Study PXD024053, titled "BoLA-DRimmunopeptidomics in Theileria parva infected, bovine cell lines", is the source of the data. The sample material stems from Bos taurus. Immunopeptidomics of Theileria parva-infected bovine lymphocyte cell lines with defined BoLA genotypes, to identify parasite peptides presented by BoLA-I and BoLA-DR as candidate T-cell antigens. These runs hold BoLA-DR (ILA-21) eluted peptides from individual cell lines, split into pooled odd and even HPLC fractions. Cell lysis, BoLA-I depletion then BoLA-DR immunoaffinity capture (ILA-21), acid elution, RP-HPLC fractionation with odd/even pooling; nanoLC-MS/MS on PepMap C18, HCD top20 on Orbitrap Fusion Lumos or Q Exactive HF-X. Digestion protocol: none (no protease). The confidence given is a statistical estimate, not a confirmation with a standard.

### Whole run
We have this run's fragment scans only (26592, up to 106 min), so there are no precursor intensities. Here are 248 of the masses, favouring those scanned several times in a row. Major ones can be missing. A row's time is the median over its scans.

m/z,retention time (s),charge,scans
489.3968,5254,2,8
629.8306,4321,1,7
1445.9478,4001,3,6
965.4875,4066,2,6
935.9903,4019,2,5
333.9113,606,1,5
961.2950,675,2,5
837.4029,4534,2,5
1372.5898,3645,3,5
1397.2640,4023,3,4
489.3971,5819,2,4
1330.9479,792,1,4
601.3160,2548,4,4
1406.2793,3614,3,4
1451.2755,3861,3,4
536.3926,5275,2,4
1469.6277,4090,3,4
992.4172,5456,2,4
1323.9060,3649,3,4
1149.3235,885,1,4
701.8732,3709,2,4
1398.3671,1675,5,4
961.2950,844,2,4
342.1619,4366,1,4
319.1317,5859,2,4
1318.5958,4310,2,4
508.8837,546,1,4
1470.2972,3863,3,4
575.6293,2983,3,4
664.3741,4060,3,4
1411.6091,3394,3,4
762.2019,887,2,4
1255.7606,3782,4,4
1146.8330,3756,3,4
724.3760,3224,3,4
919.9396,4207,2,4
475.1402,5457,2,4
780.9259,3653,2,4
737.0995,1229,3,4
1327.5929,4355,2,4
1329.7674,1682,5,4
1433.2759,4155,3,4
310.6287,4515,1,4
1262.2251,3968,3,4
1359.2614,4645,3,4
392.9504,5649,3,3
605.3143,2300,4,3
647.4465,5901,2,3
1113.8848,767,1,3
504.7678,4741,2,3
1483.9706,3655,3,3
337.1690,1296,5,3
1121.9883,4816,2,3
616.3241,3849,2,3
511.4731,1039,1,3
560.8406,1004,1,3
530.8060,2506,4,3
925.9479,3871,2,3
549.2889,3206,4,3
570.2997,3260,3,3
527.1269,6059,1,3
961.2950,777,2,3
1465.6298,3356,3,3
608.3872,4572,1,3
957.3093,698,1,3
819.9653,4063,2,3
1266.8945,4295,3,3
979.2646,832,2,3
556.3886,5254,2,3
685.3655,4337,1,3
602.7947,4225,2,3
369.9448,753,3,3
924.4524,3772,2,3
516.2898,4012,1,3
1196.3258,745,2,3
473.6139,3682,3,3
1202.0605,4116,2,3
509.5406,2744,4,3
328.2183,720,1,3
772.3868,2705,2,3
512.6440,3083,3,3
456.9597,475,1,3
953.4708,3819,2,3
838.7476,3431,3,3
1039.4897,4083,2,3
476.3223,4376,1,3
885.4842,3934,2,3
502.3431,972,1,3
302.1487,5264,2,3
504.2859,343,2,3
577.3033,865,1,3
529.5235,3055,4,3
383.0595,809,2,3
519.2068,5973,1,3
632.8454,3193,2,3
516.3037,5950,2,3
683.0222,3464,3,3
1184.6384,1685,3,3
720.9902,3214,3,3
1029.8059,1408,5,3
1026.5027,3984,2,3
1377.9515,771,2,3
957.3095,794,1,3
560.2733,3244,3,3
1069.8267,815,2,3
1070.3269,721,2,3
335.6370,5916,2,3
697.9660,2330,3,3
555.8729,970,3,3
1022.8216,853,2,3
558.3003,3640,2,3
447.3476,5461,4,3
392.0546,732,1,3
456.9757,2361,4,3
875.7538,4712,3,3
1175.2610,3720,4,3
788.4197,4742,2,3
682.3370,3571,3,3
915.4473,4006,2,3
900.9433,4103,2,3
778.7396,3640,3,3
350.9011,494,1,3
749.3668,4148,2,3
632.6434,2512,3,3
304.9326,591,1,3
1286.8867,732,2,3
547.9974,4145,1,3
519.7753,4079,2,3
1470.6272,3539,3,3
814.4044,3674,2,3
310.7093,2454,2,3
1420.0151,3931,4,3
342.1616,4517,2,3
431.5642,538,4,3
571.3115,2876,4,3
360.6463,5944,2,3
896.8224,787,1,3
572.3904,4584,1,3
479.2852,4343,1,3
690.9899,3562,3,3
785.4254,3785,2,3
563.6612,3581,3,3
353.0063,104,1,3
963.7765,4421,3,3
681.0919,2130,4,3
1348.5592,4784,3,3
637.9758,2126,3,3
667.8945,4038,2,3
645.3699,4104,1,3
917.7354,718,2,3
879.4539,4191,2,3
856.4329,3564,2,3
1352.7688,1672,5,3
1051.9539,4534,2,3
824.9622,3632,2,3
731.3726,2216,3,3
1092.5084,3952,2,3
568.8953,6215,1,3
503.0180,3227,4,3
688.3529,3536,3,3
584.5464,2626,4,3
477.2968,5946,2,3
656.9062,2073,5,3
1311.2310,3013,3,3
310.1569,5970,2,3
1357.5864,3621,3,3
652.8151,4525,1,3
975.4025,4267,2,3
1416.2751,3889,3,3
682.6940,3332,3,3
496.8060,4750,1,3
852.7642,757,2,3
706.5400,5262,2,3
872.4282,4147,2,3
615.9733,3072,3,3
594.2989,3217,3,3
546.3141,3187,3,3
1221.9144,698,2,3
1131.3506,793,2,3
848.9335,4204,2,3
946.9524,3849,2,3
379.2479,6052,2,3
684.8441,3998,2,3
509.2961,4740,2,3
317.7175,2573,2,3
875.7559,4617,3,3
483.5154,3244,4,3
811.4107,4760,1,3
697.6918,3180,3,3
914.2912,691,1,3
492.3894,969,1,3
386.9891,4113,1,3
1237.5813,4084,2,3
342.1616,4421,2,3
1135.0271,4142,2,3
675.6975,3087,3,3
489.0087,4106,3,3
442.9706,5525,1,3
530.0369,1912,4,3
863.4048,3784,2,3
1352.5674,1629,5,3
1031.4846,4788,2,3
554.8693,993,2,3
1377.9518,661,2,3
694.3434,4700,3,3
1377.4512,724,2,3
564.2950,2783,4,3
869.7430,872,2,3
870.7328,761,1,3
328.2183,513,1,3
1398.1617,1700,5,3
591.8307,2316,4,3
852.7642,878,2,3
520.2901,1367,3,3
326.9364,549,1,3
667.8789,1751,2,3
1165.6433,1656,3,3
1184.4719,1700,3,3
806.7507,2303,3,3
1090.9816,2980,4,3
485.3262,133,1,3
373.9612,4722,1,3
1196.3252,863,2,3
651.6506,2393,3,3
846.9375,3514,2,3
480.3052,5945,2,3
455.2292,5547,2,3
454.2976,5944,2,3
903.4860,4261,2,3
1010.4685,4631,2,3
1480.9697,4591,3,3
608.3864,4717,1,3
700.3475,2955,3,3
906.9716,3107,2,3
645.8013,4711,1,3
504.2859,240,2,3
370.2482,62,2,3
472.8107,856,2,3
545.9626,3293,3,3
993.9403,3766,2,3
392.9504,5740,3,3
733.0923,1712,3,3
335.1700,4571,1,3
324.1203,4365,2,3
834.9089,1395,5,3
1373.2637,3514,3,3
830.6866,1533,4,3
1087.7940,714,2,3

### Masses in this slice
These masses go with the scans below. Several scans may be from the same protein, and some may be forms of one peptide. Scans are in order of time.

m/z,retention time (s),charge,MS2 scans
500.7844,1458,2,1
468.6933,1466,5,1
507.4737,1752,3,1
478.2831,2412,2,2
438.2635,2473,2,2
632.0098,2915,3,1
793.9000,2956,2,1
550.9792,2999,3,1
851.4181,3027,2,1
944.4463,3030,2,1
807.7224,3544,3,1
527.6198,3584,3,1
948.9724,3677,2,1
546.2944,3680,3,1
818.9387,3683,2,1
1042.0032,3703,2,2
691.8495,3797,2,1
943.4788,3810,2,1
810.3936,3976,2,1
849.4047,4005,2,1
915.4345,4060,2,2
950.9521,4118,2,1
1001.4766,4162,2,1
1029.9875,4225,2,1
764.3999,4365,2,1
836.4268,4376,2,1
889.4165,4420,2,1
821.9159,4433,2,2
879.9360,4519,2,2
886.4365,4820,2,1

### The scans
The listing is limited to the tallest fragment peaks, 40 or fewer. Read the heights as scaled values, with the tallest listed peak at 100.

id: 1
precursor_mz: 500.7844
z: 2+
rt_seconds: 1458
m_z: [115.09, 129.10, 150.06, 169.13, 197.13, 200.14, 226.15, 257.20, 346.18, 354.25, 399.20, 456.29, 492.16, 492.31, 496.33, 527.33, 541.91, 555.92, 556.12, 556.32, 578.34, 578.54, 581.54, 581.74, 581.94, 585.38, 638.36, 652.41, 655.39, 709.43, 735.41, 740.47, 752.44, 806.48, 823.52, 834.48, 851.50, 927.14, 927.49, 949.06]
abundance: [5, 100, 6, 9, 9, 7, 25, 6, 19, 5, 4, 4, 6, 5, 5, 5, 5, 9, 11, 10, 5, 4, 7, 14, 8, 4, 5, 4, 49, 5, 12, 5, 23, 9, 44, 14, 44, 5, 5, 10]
Explained peaks: 150.06 (y1+), 346.18 (y3+), 257.20 (b2+), 456.29 (b4+), 527.33 (b5+), 655.39 (b6+), 752.44 (b7+), 851.50 (b8+), 638.36 (b6-NH3+), 735.41 (b7-NH3+), 834.48 (b8-NH3+), 399.20 (int(AQAQ))
Hits:
- KKAQAQPVM (confidence 0.99)
From: ATP synthase peripheral stalk subunit b, mitochondrial (ATP5PB, P13619)

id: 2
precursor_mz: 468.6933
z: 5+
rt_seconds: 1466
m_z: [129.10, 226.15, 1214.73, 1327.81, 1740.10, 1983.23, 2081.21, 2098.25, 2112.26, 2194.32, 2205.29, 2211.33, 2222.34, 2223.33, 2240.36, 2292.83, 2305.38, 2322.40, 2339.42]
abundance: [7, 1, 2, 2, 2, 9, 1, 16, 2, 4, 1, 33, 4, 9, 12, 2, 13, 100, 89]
Explained peaks: 1214.73 (y10+), 1327.81 (y11+), 1740.10 (y14+), 1983.23 (y16+), 2098.25 (y17+), 2211.33 (y18+), 2222.34 (b18+), 2081.21 (y17-NH3+), 2339.42 (precursor+), 2223.33 (b18+ isotope)
Hits:
- KLDKDRKKILERKAKSRQV (confidence 0.90)
From: Large ribosomal subunit protein uL24 (RPL26, P61257)

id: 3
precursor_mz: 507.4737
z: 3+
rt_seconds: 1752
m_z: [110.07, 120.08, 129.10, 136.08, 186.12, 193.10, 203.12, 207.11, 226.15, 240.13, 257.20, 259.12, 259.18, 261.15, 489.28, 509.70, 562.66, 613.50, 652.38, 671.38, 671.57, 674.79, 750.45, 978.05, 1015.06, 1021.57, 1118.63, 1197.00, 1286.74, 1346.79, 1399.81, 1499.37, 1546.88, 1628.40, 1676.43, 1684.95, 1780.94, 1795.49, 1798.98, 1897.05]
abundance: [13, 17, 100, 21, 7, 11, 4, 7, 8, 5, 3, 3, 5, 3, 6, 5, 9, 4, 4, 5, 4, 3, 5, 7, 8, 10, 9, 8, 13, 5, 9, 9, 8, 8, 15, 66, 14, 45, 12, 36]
Explained peaks: none
Hits: none found

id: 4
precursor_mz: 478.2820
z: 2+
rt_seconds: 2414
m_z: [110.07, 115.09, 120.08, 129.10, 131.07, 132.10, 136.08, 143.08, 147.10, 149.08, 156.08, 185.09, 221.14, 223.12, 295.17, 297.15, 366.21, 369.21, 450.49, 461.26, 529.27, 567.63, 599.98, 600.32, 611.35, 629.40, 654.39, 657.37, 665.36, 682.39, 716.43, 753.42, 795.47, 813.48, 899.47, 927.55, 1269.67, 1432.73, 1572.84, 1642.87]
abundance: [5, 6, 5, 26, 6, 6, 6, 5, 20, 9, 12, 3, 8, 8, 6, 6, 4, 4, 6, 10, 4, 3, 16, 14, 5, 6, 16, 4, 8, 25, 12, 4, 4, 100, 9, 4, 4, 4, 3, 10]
Explained peaks: 132.10 (y1+), 629.40 (y6+), 716.43 (y7+), 813.48 (y8+), 143.08 (b2+), 682.39 (b7+), 753.42 (b8+), 795.47 (y8-H2O+), 665.36 (b7-NH3+), 115.09 (a2+), 654.39 (a7+), 185.09 (int(PS)), 369.21 (int(APSL)), 611.35 (int(PSLKNA))
Hits:
- AAPSLKNAAL (confidence 0.98)
From: ATP synthase peripheral stalk subunit b, mitochondrial (ATP5PB, P13619)
Probable co-eluting peptide: LPQSRFSYFKKYPIH, charge 4, m/z 478.51; its peaks: 156.08 (y1+), 366.21 (y3+), 529.27 (y4+), 657.37 (y5+), 1642.87 (b13+)

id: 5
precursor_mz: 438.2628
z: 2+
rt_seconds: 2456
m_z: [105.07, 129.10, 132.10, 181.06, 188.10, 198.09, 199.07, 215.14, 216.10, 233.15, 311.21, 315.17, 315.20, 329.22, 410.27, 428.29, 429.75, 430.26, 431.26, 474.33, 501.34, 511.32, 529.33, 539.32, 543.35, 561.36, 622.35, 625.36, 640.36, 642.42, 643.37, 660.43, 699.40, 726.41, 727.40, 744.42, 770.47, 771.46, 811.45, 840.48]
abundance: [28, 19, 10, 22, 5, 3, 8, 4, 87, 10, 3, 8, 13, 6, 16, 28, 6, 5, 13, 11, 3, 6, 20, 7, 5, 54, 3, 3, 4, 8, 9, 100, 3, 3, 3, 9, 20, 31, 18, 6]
Explained peaks: 132.10 (y1+), 233.15 (y2+), 474.33 (y4+), 561.36 (y5+), 660.43 (y6+), 216.10 (b2+), 315.17 (b3+), 643.37 (b6+), 744.42 (b7+), 215.14 (y2-H2O+), 543.35 (y5-H2O+), 642.42 (y6-H2O+), 770.47 (y7-H2O+), 771.46 (y7-NH3+), 198.09 (b2-H2O+), 199.07 (b2-NH3+), 625.36 (b6-H2O+), 726.41 (b7-H2O+), 727.40 (b7-NH3+), 188.10 (a2+), 429.75 (precursor-NH3++), 311.21 (int(SKL-H2O)), 315.20 (int(VSK)), 329.22 (int(SKL)), 428.29 (int(VSKL)), 430.26 (int(SKLT))
Hits:
- SQVSKLTL (confidence 0.95)
From: Serine incorporator 3 (SERINC3, A4FUZ5)

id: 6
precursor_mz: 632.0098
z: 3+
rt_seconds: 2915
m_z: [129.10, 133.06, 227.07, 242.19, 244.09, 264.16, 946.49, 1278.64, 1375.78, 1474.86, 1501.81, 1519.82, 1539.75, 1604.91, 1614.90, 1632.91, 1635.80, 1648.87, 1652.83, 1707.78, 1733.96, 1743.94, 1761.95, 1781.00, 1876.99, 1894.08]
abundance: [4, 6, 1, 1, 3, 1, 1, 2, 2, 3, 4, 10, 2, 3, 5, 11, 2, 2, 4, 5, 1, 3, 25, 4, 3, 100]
Explained peaks: 133.06 (y1+), 1539.75 (y13+), 1652.83 (y14+), 242.19 (b2+), 1519.82 (b13+), 1632.91 (b14+), 1761.95 (b15+), 244.09 (y2-H2O+), 1635.80 (y14-NH3+), 1501.81 (b13-H2O+), 1614.90 (b14-H2O+), 1743.94 (b15-H2O+), 1604.91 (a14+), 1733.96 (a15+)
Hits:
- IKIETWHKPDLGTLEN (confidence 0.90)
From: Phosphatidylinositol transfer protein beta isoform (PITPNB, Q9TR36) (or a close relative)

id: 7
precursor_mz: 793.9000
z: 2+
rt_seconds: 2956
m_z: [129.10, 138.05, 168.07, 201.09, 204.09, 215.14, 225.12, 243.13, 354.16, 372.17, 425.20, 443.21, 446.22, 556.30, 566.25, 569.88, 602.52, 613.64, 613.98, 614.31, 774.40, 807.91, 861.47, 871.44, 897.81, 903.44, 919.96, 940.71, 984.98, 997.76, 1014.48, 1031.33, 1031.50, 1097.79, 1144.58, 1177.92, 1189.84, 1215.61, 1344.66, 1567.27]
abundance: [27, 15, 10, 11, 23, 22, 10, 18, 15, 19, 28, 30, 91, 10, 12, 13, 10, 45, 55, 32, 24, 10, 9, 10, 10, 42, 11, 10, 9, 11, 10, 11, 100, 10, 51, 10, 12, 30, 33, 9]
Explained peaks: 446.22 (y4+), 774.40 (y7+), 903.44 (y8+), 1031.50 (y9+), 1144.58 (y10+), 1215.61 (y11+), 1344.66 (y12+), 243.13 (b2+), 372.17 (b3+), 443.21 (b4+), 556.30 (b5+), 129.10 (y1-H2O+), 225.12 (b2-H2O+), 354.16 (b3-H2O+), 425.20 (b4-H2O+), 215.14 (a2+), 201.09 (int(EA))
Hits:
- EIEAIQESLQPSDK (confidence 0.99)
From: Insulin-like growth factor-binding protein 4 (IGFBP4, Q05716)

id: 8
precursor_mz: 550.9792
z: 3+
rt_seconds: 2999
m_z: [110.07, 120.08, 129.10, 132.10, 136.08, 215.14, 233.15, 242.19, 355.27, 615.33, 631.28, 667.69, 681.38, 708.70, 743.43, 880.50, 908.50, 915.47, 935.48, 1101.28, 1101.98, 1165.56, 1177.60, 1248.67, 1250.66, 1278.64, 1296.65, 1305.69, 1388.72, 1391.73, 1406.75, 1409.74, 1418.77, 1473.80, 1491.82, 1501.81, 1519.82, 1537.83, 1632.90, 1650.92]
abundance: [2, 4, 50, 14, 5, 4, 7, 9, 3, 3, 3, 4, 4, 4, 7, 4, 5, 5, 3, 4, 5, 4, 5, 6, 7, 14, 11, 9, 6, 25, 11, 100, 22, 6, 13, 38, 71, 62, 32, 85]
Against scan 6, the neutral mass is about 243.09 Da lighter. Shared peaks include that scan's b2+ and b13+. Shifted by that mass: scan 6's y13+ to 1296.65 (y11+ here), y14+ to 1409.74 (y12+ here).
Explained peaks: 132.10 (y1+), 233.15 (y2+), 615.33 (y6+), 743.43 (y7+), 1296.65 (y11+), 1409.74 (y12+), 1537.83 (y13+), 242.19 (b2+), 355.27 (b3+), 908.50 (b7+), 1248.67 (b10+), 681.38 (b11++), 1418.77 (b12+), 1519.82 (b13+), 215.14 (y2-H2O+), 1278.64 (y11-H2O+), 1391.73 (y12-H2O+), 1501.81 (b13-H2O+), 880.50 (a7+), 1650.92 (precursor+), 110.07 (imm H)
Hits:
- IKIETWHKPDLGTL (confidence 0.99)
From: Phosphatidylinositol transfer protein beta isoform (PITPNB, Q9TR36) (or a close relative)

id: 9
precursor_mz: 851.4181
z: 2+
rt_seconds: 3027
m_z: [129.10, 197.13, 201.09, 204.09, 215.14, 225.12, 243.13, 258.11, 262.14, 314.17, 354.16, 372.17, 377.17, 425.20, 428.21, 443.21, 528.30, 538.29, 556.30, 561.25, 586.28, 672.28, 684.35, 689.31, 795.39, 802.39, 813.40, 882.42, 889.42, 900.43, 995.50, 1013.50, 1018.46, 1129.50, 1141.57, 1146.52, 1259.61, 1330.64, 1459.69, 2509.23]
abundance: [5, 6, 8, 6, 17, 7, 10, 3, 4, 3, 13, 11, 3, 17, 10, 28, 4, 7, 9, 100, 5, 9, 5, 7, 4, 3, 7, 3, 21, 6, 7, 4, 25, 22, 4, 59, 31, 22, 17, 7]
Compared with scan 7, the neutral mass is about 115.04 Da heavier. Shared peaks include scan 7's b2+, b3+, b4+ and b5+. Moved by the same mass: scan 7's y4+ to 561.25 (y5+ here), y7+ to 889.42 (y8+ here), y8+ to 1018.46 (y9+ here), y9+ to 1146.52 (y10+ here), y10+ to 1259.61 (y11+ here).
Explained peaks: 262.14 (y2+), 377.17 (y3+), 561.25 (y5+), 689.31 (y6+), 802.39 (y7+), 889.42 (y8+), 1018.46 (y9+), 1146.52 (y10+), 1259.61 (y11+), 1330.64 (y12+), 1459.69 (y13+), 243.13 (b2+), 372.17 (b3+), 443.21 (b4+), 556.30 (b5+), 684.35 (b6+), 813.40 (b7+), 900.43 (b8+), 1013.50 (b9+), 1141.57 (b10+), 672.28 (y6-NH3+), 1129.50 (y10-NH3+), 225.12 (b2-H2O+), 354.16 (b3-H2O+), 425.20 (b4-H2O+), 538.29 (b5-H2O+), 795.39 (b7-H2O+), 882.42 (b8-H2O+), 995.50 (b9-H2O+), 215.14 (a2+), 528.30 (a5+), 201.09 (int(EA)), 258.11 (int(QE)), 314.17 (int(IEA)), 428.21 (int(PSDK))
Hits:
- EIEAIQESLQPSDKD (confidence 0.99)
From: Insulin-like growth factor-binding protein 4 (IGFBP4, Q05716)

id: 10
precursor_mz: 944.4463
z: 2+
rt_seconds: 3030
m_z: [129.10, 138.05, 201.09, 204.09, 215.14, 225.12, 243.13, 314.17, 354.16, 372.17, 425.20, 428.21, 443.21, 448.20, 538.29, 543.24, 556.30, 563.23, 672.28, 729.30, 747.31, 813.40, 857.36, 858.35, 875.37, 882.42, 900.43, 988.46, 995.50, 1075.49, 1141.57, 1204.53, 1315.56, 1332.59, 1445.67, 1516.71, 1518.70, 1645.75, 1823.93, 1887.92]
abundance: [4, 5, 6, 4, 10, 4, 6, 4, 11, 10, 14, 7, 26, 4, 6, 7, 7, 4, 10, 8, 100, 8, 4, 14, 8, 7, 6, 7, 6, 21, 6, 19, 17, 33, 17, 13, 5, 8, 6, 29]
Relative to scan 9, the neutral mass is about 186.06 Da heavier. Shared peaks include that scan's b2+, b3+, b4+, b5+, b7+, b8+ and b10+. Moved by the same mass: scan 9's y2+ to 448.20 (y4+ here), y3+ to 563.23 (y5+ here), y5+ to 747.31 (y7+ here), y6+ to 875.37 (y8+ here), y7+ to 988.46 (y9+ here).
Explained peaks: 448.20 (y4+), 563.23 (y5+), 747.31 (y7+), 875.37 (y8+), 988.46 (y9+), 1075.49 (y10+), 1204.53 (y11+), 1332.59 (y12+), 1445.67 (y13+), 1516.71 (y14+), 1645.75 (y15+), 243.13 (b2+), 372.17 (b3+), 443.21 (b4+), 556.30 (b5+), 813.40 (b7+), 900.43 (b8+), 1141.57 (b10+), 729.30 (y7-H2O+), 857.36 (y8-H2O+), 858.35 (y8-NH3+), 1315.56 (y12-NH3+), 225.12 (b2-H2O+), 354.16 (b3-H2O+), 425.20 (b4-H2O+), 538.29 (b5-H2O+), 882.42 (b8-H2O+), 995.50 (b9-H2O+), 215.14 (a2+), 201.09 (int(EA)), 314.17 (int(IEA)), 428.21 (int(PSDK)), 543.24 (int(PSDKD)), 672.28 (int(PSDKDE))
Hits:
- EIEAIQESLQPSDKDEG (confidence 0.99)
From: Insulin-like growth factor-binding protein 4 (IGFBP4, Q05716)

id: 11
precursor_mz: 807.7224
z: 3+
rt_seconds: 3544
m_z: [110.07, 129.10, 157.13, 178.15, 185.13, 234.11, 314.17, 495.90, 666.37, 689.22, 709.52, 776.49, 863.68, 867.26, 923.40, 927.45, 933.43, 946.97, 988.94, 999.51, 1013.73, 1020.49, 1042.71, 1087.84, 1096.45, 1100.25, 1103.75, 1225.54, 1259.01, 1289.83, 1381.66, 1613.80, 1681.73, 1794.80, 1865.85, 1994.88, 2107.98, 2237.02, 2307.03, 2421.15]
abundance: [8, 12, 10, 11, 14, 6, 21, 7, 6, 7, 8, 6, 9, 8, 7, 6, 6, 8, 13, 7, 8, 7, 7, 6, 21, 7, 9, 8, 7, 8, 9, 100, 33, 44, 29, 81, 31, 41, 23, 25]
Explained peaks: 1096.45 (y10+), 1681.73 (y15+), 1794.80 (y16+), 1865.85 (y17+), 933.43 (y17++), 1994.88 (y18+), 2107.98 (y19+), 2237.02 (y20+), 185.13 (b2+), 314.17 (b3+), 988.94 (y18-H2O++), 157.13 (a2+), 110.07 (imm H)
Hits:
- LAEIEAIQESLQPSDKDEGDHP (confidence 0.90)
From: Insulin-like growth factor-binding protein 4 (IGFBP4, Q05716)

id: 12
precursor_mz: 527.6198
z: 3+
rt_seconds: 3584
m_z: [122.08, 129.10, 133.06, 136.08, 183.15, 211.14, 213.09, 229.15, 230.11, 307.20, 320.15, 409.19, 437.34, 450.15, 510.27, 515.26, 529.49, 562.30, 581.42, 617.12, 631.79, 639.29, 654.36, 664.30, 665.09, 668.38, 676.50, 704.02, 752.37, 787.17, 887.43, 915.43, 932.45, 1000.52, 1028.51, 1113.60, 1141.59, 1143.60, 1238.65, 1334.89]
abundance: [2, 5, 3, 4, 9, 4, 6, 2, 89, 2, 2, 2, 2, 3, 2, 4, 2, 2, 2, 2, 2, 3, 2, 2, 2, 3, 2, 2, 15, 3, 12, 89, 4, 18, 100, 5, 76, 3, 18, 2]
Explained peaks: 133.06 (y1+), 230.11 (y2+), 639.29 (b5+), 320.15 (b5++), 752.37 (b6+), 915.43 (b7+), 1028.51 (b8+), 1141.59 (b9+), 1238.65 (b10+), 213.09 (y2-NH3+), 562.30 (b9-H2O++), 887.43 (a7+), 1000.52 (a8+), 1113.60 (a9+), 183.15 (int(IP-CO)), 211.14 (int(IP)), 136.08 (imm Y)
Hits:
- RTHEDLYIIPIPN (confidence 0.99)
From: Insulin-like growth factor-binding protein 4 (IGFBP4, Q05716)

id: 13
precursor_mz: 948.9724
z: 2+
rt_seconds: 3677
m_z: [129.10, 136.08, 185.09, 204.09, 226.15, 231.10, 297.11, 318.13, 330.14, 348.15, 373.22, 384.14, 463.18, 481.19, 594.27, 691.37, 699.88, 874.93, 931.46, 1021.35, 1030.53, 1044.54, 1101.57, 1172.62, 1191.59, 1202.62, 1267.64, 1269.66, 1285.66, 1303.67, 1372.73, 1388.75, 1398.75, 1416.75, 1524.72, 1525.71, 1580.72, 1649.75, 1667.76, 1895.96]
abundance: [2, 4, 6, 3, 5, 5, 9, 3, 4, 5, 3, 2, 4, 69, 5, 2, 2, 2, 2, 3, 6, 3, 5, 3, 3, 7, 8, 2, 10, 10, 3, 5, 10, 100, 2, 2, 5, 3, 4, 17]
Explained peaks: 297.11 (y2+), 384.14 (y3+), 481.19 (y4+), 594.27 (y5+), 1524.72 (y14+), 373.22 (b3+), 931.46 (b8+), 1030.53 (b9+), 1101.57 (b10+), 1202.62 (b11+), 1303.67 (b12+), 1416.75 (b13+), 463.18 (y4-H2O+), 1285.66 (b12-H2O+), 1398.75 (b13-H2O+), 699.88 (b13-H2O++), 1388.75 (a13+), 185.09 (int(PS)), 226.15 (int(PK)), 330.14 (int(PSY-H2O)), 348.15 (int(PSY)), 136.08 (imm Y)
Hits:
- FPKPPSYNVATTLPSYD (confidence 0.99)
From: Nedd4 family interacting protein 1 (NDFIP1, A0A3Q1MAX3)

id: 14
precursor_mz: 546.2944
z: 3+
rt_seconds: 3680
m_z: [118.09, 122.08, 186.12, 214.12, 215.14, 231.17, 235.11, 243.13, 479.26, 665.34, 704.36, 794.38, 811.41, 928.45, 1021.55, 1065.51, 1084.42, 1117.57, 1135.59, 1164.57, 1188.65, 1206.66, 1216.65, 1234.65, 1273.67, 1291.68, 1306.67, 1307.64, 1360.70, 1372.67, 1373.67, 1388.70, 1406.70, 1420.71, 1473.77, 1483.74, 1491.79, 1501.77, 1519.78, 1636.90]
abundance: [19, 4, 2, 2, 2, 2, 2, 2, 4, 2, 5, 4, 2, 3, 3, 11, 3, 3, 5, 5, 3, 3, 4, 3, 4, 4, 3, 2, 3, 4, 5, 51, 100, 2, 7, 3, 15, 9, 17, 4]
Explained peaks: 118.09 (y1+), 231.17 (y2+), 243.13 (b2+), 479.26 (b4+), 665.34 (b5+), 794.38 (b6+), 1021.55 (b8+), 1135.59 (b9+), 1234.65 (b10+), 1291.68 (b11+), 1406.70 (b12+), 1519.78 (b13+), 1117.57 (b9-H2O+), 1216.65 (b10-H2O+), 1273.67 (b11-H2O+), 1388.70 (b12-H2O+), 1501.77 (b13-H2O+), 215.14 (a2+), 1206.66 (a10+), 1491.79 (a13+), 186.12 (int(VN-CO)), 214.12 (int(VN))
Hits:
- EIVHWEKVNVGDIV (confidence 0.99)
From: Probable phospholipid-transporting ATPase IA (ATP8A1, Q29449)

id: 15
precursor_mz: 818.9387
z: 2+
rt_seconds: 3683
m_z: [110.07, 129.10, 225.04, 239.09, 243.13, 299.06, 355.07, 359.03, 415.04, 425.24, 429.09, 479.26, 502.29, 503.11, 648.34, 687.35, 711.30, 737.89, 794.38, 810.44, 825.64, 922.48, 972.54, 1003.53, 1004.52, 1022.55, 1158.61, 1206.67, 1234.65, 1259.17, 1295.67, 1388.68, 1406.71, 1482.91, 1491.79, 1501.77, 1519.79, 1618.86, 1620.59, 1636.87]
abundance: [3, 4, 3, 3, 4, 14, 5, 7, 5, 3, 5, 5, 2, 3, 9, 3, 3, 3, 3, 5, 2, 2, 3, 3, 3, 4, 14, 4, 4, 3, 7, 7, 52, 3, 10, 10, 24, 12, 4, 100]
Same neutral mass as scan 14, at another charge and at about the same time. The peaks in common include scan 14's b2+, b4+, b6+, b10+, b12+ and b13+.
Explained peaks: 502.29 (y5+), 972.54 (y9+), 1158.61 (y10+), 1295.67 (y11+), 648.34 (y11++), 243.13 (b2+), 479.26 (b4+), 794.38 (b6+), 922.48 (b7+), 1234.65 (b10+), 1406.71 (b12+), 1519.79 (b13+), 1003.53 (b8-H2O+), 1004.52 (b8-NH3+), 1388.68 (b12-H2O+), 1501.77 (b13-H2O+), 1206.67 (a10+), 1491.79 (a13+), 1636.87 (precursor+), 110.07 (imm H)
Hits:
- EIVHWEKVNVGDIV (confidence 0.99)
From: Probable phospholipid-transporting ATPase IA (ATP8A1, Q29449)

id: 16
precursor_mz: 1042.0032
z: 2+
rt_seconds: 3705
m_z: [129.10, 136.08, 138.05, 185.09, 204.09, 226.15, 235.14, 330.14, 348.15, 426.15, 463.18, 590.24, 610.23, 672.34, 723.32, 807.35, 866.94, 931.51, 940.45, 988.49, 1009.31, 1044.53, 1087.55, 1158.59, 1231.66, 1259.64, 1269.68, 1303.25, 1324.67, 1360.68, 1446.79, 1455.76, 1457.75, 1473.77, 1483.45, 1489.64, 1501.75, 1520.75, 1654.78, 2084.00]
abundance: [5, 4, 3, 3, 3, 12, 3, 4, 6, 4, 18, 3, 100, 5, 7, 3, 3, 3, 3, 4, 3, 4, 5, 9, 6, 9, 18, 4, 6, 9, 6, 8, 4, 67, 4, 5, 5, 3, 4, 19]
Explained peaks: 426.15 (y3+), 610.23 (y5+), 723.32 (y6+), 988.49 (b9+), 1087.55 (b10+), 1158.59 (b11+), 1259.64 (b12+), 1360.68 (b13+), 1473.77 (b14+), 1455.76 (b14-H2O+), 185.09 (int(PS)), 226.15 (int(PK)), 330.14 (int(PSY-H2O)), 348.15 (int(PSY)), 463.18 (int(PSYD)), 136.08 (imm Y)
Hits:
- GFPKPPSYNVATTLPSYDE (confidence 0.90)
From: Nedd4 family interacting protein 1 (NDFIP1, A0A3Q1MAX3)

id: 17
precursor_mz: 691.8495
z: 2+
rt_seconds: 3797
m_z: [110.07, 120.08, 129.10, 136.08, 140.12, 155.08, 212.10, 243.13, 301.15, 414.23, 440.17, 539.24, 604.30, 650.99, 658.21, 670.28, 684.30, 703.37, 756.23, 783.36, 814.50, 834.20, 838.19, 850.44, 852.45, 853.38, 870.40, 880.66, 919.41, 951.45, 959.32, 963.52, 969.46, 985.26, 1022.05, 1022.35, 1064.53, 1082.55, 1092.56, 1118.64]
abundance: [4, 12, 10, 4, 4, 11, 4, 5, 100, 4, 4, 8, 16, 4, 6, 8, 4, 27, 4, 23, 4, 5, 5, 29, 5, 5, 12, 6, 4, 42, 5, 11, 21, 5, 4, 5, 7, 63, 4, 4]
Explained peaks: 301.15 (y4+), 414.23 (y5+), 440.17 (b4+), 539.24 (b5+), 670.28 (b6+), 783.36 (b7+), 870.40 (b8+), 969.46 (b9+), 1082.55 (b10+), 951.45 (b9-H2O+), 1064.53 (b10-H2O+), 155.08 (int(PG)), 212.10 (int(PGG)), 110.07 (imm H)
Hits:
- GNHMVMLSVIPGGA (confidence 0.99)
From: 4a-hydroxytetrahydrobiopterin dehydratase (TXNDC15, A0AAA9TYR8)

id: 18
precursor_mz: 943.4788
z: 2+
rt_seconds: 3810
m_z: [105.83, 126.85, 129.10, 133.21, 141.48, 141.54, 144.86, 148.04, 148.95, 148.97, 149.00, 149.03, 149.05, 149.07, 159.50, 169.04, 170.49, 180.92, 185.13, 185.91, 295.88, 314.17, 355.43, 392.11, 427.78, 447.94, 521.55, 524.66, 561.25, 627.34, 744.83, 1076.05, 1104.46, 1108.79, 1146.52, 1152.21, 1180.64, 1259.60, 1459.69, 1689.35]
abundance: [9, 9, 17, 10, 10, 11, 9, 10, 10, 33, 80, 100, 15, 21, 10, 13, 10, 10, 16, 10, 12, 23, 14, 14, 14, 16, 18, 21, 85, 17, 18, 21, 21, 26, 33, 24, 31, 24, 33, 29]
Compared with scan 9, this peptide measures about 184.12 Da heavier. Recurring here: scan 9's y5+, y10+, y11+ and y13+. Moved by the same mass: scan 9's b4+ to 627.34 (b6+ here).
Explained peaks: 561.25 (y5+), 1146.52 (y10+), 1259.60 (y11+), 1459.69 (y13+), 185.13 (b2+), 314.17 (b3+), 627.34 (b6+)
Hits:
- LAEIEAIQESLQPSDKD (confidence 0.90)
From: Insulin-like growth factor-binding protein 4 (IGFBP4, Q05716)

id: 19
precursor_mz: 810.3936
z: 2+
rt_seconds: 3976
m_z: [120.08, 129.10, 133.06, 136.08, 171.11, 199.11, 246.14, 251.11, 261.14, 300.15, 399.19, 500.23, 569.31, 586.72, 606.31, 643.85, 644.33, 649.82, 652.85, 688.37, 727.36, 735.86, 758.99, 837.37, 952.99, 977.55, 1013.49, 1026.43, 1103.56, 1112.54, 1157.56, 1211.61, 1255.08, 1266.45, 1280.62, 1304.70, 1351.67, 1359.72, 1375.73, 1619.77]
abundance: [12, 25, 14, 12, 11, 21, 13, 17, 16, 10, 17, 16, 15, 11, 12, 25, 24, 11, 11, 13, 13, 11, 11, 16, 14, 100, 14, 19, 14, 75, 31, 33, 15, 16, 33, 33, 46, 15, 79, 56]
Explained peaks: 251.11 (y2+), 1157.56 (y11+), 199.11 (b2+), 300.15 (b3+), 500.23 (b9++), 1112.54 (b10+), 1211.61 (b11+), 606.31 (b11++), 649.82 (b12++), 735.86 (b14++), 1280.62 (b12-H2O+), 1351.67 (b13-H2O+), 727.36 (b14-NH3++), 171.11 (a2+), 1619.77 (precursor+), 136.08 (imm Y)
Hits:
- TPTYGDLNHLVSATM (confidence 0.99)
From: Tubulin beta-5 chain (TUBB5, Q2KJD0) (or a close relative)

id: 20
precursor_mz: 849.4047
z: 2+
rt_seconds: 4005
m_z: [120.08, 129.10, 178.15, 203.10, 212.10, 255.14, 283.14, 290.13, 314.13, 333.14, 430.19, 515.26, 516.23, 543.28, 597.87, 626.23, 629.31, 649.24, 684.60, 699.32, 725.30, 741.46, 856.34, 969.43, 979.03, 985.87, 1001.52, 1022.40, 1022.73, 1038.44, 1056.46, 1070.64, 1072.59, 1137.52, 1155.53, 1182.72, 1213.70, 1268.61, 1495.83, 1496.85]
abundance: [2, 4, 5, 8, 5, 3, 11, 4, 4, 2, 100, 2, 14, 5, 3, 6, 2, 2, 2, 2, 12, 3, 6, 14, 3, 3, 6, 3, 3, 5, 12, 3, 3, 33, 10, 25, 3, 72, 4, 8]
Explained peaks: 333.14 (y4+), 430.19 (y5+), 543.28 (y6+), 626.23 (b6+), 725.30 (b7+), 856.34 (b8+), 969.43 (b9+), 1056.46 (b10+), 1155.53 (b11+), 1268.61 (b12+), 1038.44 (b10-H2O+), 1137.52 (b11-H2O+), 212.10 (int(PGG)), 283.14 (int(PGGA))
Hits:
- ADGNHMVMLSVIPGGAE (confidence 0.99)
From: 4a-hydroxytetrahydrobiopterin dehydratase (TXNDC15, A0AAA9TYR8)

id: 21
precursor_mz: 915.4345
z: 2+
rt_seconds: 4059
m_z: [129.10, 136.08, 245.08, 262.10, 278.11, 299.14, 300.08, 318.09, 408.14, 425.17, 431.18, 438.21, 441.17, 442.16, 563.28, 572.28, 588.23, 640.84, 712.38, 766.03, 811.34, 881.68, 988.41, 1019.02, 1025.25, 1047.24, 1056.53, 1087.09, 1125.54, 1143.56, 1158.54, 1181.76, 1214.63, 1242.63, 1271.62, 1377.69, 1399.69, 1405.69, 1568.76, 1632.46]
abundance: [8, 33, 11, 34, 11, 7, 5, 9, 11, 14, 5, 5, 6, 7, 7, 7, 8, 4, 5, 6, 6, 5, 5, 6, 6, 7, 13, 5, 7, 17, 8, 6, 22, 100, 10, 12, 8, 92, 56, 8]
Explained peaks: 262.10 (y2+), 425.17 (y3+), 588.23 (y4+), 1158.54 (y9+), 1271.62 (y10+), 1399.69 (y11+), 318.09 (b3+), 431.18 (b4+), 1056.53 (b9+), 1143.56 (b10+), 572.28 (b10++), 1242.63 (b11+), 1405.69 (b12+), 1568.76 (b13+), 245.08 (y2-NH3+), 408.14 (y3-NH3+), 300.08 (b3-H2O+), 1125.54 (b10-H2O+), 563.28 (b10-H2O++), 1214.63 (a11+), 278.11 (int(YN)), 441.17 (int(YYN)), 136.08 (imm Y)
Hits:
- DSDLQLDRISVYYNE (confidence 0.99)
From: Tubulin beta-5 chain (TUBB5, Q2KJD0)

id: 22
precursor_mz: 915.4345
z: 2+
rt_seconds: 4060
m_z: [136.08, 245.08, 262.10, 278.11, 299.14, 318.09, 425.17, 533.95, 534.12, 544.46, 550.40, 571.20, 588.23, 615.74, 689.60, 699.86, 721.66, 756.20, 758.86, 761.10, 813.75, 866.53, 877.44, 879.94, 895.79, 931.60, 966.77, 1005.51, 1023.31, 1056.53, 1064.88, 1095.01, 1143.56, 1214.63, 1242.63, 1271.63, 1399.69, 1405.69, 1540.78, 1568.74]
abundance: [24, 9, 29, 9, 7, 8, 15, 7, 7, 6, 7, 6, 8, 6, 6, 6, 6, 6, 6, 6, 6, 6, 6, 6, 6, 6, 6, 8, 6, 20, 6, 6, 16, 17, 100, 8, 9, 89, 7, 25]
The same precursor as scan 21 and at about the same time. Recurring here: that scan's b11+, b12+, b13+, y2+, y3+, y4+, y10+ and y11+.
Explained peaks: 262.10 (y2+), 425.17 (y3+), 588.23 (y4+), 1271.63 (y10+), 1399.69 (y11+), 318.09 (b3+), 1056.53 (b9+), 1143.56 (b10+), 1242.63 (b11+), 1405.69 (b12+), 1568.74 (b13+), 245.08 (y2-NH3+), 571.20 (y4-NH3+), 1214.63 (a11+), 278.11 (int(YN)), 136.08 (imm Y)
Hits:
- DSDLQLDRISVYYNE (confidence 0.99)
From: Tubulin beta-5 chain (TUBB5, Q2KJD0)

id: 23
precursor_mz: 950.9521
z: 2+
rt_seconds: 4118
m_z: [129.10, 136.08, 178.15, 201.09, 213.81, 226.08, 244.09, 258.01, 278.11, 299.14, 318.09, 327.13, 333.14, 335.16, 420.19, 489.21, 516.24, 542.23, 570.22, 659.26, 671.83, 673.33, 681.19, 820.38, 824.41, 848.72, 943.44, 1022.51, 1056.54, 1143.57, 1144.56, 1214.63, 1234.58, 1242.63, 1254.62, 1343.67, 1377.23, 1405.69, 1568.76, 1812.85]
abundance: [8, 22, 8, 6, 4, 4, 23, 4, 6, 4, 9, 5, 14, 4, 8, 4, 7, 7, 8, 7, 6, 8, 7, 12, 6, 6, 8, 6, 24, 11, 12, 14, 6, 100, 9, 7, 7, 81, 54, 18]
Relative to scan 21, the neutral mass is about 71.04 Da heavier. The peaks in common include that scan's b3+, b9+, b11+, b12+ and b13+. Moved by the same mass: scan 21's y2+ to 333.14 (y3+ here), y4+ to 659.26 (y5+ here).
Explained peaks: 333.14 (y3+), 659.26 (y5+), 671.83 (y11++), 318.09 (b3+), 943.44 (b8+), 1056.54 (b9+), 1242.63 (b11+), 1405.69 (b12+), 1568.76 (b13+), 201.09 (y2-H2O+), 1214.63 (a11+), 226.08 (int(NE-H2O)), 244.09 (int(NE)), 278.11 (int(YN)), 299.14 (int(YY-CO)), 327.13 (int(YY)), 570.22 (int(YYNE)), 136.08 (imm Y)
Hits:
- DSDLQLDRISVYYNEA (confidence 0.99)
From: Tubulin beta-5 chain (TUBB5, Q2KJD0)

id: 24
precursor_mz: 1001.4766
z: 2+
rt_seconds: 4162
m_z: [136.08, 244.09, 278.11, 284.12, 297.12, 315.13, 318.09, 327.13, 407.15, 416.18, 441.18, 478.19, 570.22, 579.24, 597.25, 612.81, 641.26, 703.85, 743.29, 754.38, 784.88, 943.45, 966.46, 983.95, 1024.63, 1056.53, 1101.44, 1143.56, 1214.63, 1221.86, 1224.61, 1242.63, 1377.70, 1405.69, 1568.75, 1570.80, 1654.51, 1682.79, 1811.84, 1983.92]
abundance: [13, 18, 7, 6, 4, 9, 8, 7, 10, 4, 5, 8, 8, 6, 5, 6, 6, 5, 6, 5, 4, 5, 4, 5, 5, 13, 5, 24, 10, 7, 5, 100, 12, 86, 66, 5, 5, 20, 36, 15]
Compared with scan 23, the neutral mass is about 101.05 Da heavier. The peaks in common include that scan's b3+, b9+, b11+, b12+ and b13+.
Explained peaks: 597.25 (y5+), 318.09 (b3+), 1056.53 (b9+), 1143.56 (b10+), 1242.63 (b11+), 1405.69 (b12+), 1568.75 (b13+), 784.88 (b13++), 1682.79 (b14+), 1811.84 (b15+), 416.18 (y4-H2O+), 579.24 (y5-H2O+), 1224.61 (b11-H2O+), 612.81 (b11-H2O++), 1214.63 (a11+), 1377.70 (a12+), 244.09 (int(NE)), 278.11 (int(YN)), 297.12 (int(NEA-H2O)), 315.13 (int(NEA)), 327.13 (int(YY)), 407.15 (int(YNE)), 441.18 (int(YYN)), 478.19 (int(YNEA)), 570.22 (int(YYNE)), 136.08 (imm Y)
Hits:
- DSDLQLDRISVYYNEAT (confidence 0.99)
From: Tubulin beta-5 chain (TUBB5, Q2KJD0)

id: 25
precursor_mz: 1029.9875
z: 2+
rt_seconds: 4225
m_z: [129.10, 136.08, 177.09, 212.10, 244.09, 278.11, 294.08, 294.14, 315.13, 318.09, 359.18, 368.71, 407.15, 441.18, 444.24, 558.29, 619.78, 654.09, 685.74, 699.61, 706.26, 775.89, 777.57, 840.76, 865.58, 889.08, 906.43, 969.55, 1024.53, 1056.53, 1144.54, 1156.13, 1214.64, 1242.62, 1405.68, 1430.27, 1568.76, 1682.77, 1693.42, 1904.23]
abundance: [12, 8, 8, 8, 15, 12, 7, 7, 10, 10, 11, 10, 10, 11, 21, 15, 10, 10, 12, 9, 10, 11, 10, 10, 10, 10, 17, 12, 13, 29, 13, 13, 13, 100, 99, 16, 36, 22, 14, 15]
Compared with scan 24, the neutral mass is about 57.02 Da heavier. The peaks in common include that scan's b3+, b9+, b11+, b12+, b13+ and b14+.
Explained peaks: 177.09 (y2+), 318.09 (b3+), 1056.53 (b9+), 1242.62 (b11+), 1405.68 (b12+), 1568.76 (b13+), 1682.77 (b14+), 906.43 (b15++), 775.89 (b13-H2O++), 1214.64 (a11+), 244.09 (int(NE)), 278.11 (int(YN)), 315.13 (int(NEA)), 407.15 (int(YNE)), 441.18 (int(YYN)), 136.08 (imm Y)
Hits:
- DSDLQLDRISVYYNEATG (confidence 0.90)
From: Tubulin beta-5 chain (TUBB5, Q2KJD0)

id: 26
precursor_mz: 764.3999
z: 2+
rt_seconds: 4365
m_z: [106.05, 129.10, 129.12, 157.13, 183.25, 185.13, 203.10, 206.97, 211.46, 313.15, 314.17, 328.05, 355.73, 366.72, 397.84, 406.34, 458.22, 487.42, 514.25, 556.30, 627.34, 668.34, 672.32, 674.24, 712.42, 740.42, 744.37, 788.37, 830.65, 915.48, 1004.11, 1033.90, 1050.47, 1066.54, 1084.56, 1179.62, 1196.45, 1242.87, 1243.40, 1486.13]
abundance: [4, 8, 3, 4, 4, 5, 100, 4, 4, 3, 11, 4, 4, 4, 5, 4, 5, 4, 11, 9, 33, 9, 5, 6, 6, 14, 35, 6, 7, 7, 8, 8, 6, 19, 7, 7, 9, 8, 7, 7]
Compared with scan 18, this peptide measures about 358.16 Da lighter. Recurring here: scan 18's b2+, b3+ and b6+. Shifted by that mass: scan 18's y10+ to 788.37 (y7+ here).
Explained peaks: 106.05 (y1+), 203.10 (y2+), 788.37 (y7+), 185.13 (b2+), 314.17 (b3+), 556.30 (b5+), 627.34 (b6+), 740.42 (b7+), 1084.56 (b10+), 313.15 (y3-H2O+), 514.25 (y5-NH3+), 1066.54 (b10-H2O+), 1179.62 (b11-H2O+), 157.13 (a2+), 712.42 (a7+), 458.22 (int(IQES))
Hits:
- LAEIEAIQESLQPS (confidence 0.99)
From: Insulin-like growth factor-binding protein 4 (IGFBP4, Q05716)

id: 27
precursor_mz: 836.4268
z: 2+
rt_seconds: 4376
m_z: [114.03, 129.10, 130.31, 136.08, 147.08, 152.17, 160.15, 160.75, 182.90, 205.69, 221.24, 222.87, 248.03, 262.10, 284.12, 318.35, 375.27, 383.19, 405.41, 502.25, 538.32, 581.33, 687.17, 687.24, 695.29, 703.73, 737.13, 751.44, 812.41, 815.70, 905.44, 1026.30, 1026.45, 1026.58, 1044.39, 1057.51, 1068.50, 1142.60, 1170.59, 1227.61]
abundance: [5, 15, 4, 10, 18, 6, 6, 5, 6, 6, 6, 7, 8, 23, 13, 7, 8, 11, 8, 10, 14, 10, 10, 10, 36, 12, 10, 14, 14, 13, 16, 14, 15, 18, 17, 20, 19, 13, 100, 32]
Explained peaks: 502.25 (y5+), 1057.51 (b9+), 1170.59 (b10+), 1227.61 (b11+), 1142.60 (a10+), 284.12 (int(GPE)), 383.19 (int(GPEV))
Hits:
- DVRDLTEEVIGPEVT (confidence 0.35)

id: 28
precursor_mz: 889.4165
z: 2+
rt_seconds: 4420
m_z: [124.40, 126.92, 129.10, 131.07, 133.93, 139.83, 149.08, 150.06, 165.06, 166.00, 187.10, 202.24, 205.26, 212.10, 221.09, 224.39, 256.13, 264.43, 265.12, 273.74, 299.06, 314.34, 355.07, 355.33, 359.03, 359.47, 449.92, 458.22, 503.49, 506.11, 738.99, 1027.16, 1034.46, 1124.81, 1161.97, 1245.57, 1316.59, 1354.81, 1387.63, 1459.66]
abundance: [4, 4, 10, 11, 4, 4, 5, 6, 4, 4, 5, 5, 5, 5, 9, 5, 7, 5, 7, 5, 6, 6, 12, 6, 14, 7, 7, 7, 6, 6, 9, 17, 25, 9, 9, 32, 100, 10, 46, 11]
Explained peaks: 150.06 (y1+), 221.09 (y2+), 458.22 (b5+), 1034.46 (b10+), 1245.57 (b12+), 1316.59 (b13+), 1387.63 (b14+), 212.10 (int(PN)), 256.13 (int(TGP))
Hits:
- TTGPTPFSNMPNAAAVAM (confidence 0.90)
From: Nucleoporin 58 (NUP58, A0AAA9SB14)

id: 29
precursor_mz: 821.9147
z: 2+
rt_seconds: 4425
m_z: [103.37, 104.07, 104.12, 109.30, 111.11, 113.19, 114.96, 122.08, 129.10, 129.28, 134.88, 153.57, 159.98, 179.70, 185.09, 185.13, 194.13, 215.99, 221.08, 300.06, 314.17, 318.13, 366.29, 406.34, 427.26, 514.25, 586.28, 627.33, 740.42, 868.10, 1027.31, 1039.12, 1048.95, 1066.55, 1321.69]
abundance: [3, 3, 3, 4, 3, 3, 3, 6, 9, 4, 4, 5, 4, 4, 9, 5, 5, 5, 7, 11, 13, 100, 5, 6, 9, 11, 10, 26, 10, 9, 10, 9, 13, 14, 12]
Relative to scan 26, the neutral mass is about 115.03 Da heavier. Shared peaks include that scan's b2+, b3+, b6+ and b7+. Shifted by that mass: scan 26's y1+ to 221.08 (y2+ here), y2+ to 318.13 (y3+ here).
Explained peaks: 221.08 (y2+), 318.13 (y3+), 185.13 (b2+), 314.17 (b3+), 427.26 (b4+), 627.33 (b6+), 740.42 (b7+), 1066.55 (b10-H2O+), 185.09 (int(PS))
Hits:
- LAEIEAIQESLQPSD (confidence 0.99)
From: Insulin-like growth factor-binding protein 4 (IGFBP4, Q05716)

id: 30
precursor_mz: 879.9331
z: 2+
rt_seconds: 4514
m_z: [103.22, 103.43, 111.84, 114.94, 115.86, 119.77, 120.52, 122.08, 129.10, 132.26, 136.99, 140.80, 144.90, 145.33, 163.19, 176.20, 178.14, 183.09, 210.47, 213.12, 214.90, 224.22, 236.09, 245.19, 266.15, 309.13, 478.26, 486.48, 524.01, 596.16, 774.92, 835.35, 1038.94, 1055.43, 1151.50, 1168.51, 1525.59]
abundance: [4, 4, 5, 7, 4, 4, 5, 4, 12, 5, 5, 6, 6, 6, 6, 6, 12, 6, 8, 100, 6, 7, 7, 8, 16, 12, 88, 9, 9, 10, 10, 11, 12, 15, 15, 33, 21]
Explained peaks: 213.12 (y2+), 478.26 (y5+), 835.35 (b7+), 1055.43 (b9+), 1168.51 (b10+), 266.15 (y3-H2O+), 1151.50 (b10-NH3+)
Hits:
- IENEDYAGYIIPPAPP (confidence 0.90)
From: Sorting nexin 6 (SNX6, A0AAA9TVM3)

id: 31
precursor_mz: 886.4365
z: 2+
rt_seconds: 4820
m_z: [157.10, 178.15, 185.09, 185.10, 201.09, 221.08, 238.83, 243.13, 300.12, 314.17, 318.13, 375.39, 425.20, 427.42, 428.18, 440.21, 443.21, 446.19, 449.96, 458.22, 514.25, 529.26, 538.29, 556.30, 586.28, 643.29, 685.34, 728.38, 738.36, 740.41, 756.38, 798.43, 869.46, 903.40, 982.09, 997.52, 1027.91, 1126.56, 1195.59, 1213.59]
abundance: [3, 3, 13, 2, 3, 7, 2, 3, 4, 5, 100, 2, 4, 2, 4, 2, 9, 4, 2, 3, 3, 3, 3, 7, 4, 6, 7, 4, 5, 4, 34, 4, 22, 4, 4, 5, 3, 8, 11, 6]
Relative to scan 29, the neutral mass is about 129.04 Da heavier. The peaks in common include that scan's y2+ and y3+. Shifted by that mass: that scan's b2+ to 314.17 (b3+ here), b3+ to 443.21 (b4+ here), b4+ to 556.30 (b5+ here), b6+ to 756.38 (b7+ here), b7+ to 869.46 (b8+ here).
Explained peaks: 221.08 (y2+), 318.13 (y3+), 446.19 (y4+), 903.40 (y8+), 243.13 (b2+), 314.17 (b3+), 443.21 (b4+), 556.30 (b5+), 685.34 (b6+), 756.38 (b7+), 869.46 (b8+), 997.52 (b9+), 1126.56 (b10+), 1213.59 (b11+), 300.12 (y3-H2O+), 428.18 (y4-H2O+), 425.20 (b4-H2O+), 538.29 (b5-H2O+), 738.36 (b7-H2O+), 1195.59 (b11-H2O+), 728.38 (a7+), 157.10 (int(PS-CO)), 185.09 (int(PS)), 201.09 (int(AE)), 458.22 (int(IQES))
Hits:
- ELAEIEAIQESLQPSD (confidence 0.99)
From: Insulin-like growth factor-binding protein 4 (IGFBP4, Q05716)

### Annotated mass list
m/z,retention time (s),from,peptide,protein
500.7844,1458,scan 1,KKAQAQPVM,ATP5PB
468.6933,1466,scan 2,KLDKDRKKILERKAKSRQV,RPL26
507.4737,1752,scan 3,no label,-
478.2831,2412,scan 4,AAPSLKNAAL,ATP5PB
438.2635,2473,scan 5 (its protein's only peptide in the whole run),SQVSKLTL,SERINC3 (rests on one peptide)
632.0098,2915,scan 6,IKIETWHKPDLGTLEN,PITPNB (or a close relative)
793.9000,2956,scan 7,EIEAIQESLQPSDK,IGFBP4
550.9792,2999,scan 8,IKIETWHKPDLGTL,PITPNB (or a close relative)
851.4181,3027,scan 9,EIEAIQESLQPSDKD,IGFBP4
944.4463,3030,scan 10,EIEAIQESLQPSDKDEG,IGFBP4
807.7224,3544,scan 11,LAEIEAIQESLQPSDKDEGDHP,IGFBP4
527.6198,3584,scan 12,RTHEDLYIIPIPN,IGFBP4
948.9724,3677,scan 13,FPKPPSYNVATTLPSYD,NDFIP1
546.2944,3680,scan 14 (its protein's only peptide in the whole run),EIVHWEKVNVGDIV,ATP8A1 (rests on one peptide)
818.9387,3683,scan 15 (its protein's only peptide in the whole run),EIVHWEKVNVGDIV,ATP8A1 (rests on one peptide)
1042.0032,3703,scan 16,GFPKPPSYNVATTLPSYDE,NDFIP1
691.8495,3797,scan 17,GNHMVMLSVIPGGA,TXNDC15
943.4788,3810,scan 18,LAEIEAIQESLQPSDKD,IGFBP4
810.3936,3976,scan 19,TPTYGDLNHLVSATM,TUBB5 (or a close relative)
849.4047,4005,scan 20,ADGNHMVMLSVIPGGAE,TXNDC15
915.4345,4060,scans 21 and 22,DSDLQLDRISVYYNE,TUBB5
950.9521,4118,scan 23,DSDLQLDRISVYYNEA,TUBB5
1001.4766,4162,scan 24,DSDLQLDRISVYYNEAT,TUBB5
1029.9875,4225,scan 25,DSDLQLDRISVYYNEATG,TUBB5
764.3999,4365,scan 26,LAEIEAIQESLQPS,IGFBP4
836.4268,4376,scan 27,DVRDLTEEVIGPEVT (only a guess),-
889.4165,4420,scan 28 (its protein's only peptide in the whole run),TTGPTPFSNMPNAAAVAM,NUP58 (rests on one peptide)
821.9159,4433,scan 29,LAEIEAIQESLQPSD,IGFBP4
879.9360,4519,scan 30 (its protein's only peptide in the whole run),IENEDYAGYIIPPAPP,SNX6 (rests on one peptide)
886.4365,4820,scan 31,ELAEIEAIQESLQPSD,IGFBP4

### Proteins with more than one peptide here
- Scans 1 and 4: 2 peptides of ATP synthase peripheral stalk subunit b, mitochondrial (ATP5PB, P13619). These scans cover residues 13-22 and 248-256 of its 256 residues.
- Scans 6 and 8: 2 peptides of Phosphatidylinositol transfer protein beta isoform (PITPNB, Q9TR36). These scans cover residues 109-124 of its 271 residues. Each could also come from a close relative.
- Scans 7, 9, 10, 11, 12, 18, 26, 29 and 31: 9 peptides of Insulin-like growth factor-binding protein 4 (IGFBP4, Q05716). These scans cover residues 102-124 and 191-203 of its 258 residues.
- Scans 13 and 16: 2 peptides of Nedd4 family interacting protein 1 (NDFIP1, A0A3Q1MAX3). These scans cover residues 69-87 of its 230 residues.
- Scans 17 and 20: 2 peptides of 4a-hydroxytetrahydrobiopterin dehydratase (TXNDC15, A0AAA9TYR8). These scans cover residues 129-145 of its 412 residues.
- Scans 19, 21, 22, 23, 24 and 25: 5 peptides of Tubulin beta-5 chain (TUBB5, Q2KJD0). These scans cover residues 39-56 and 219-233 of its 444 residues. 1 of the peptides could also come from a close relative.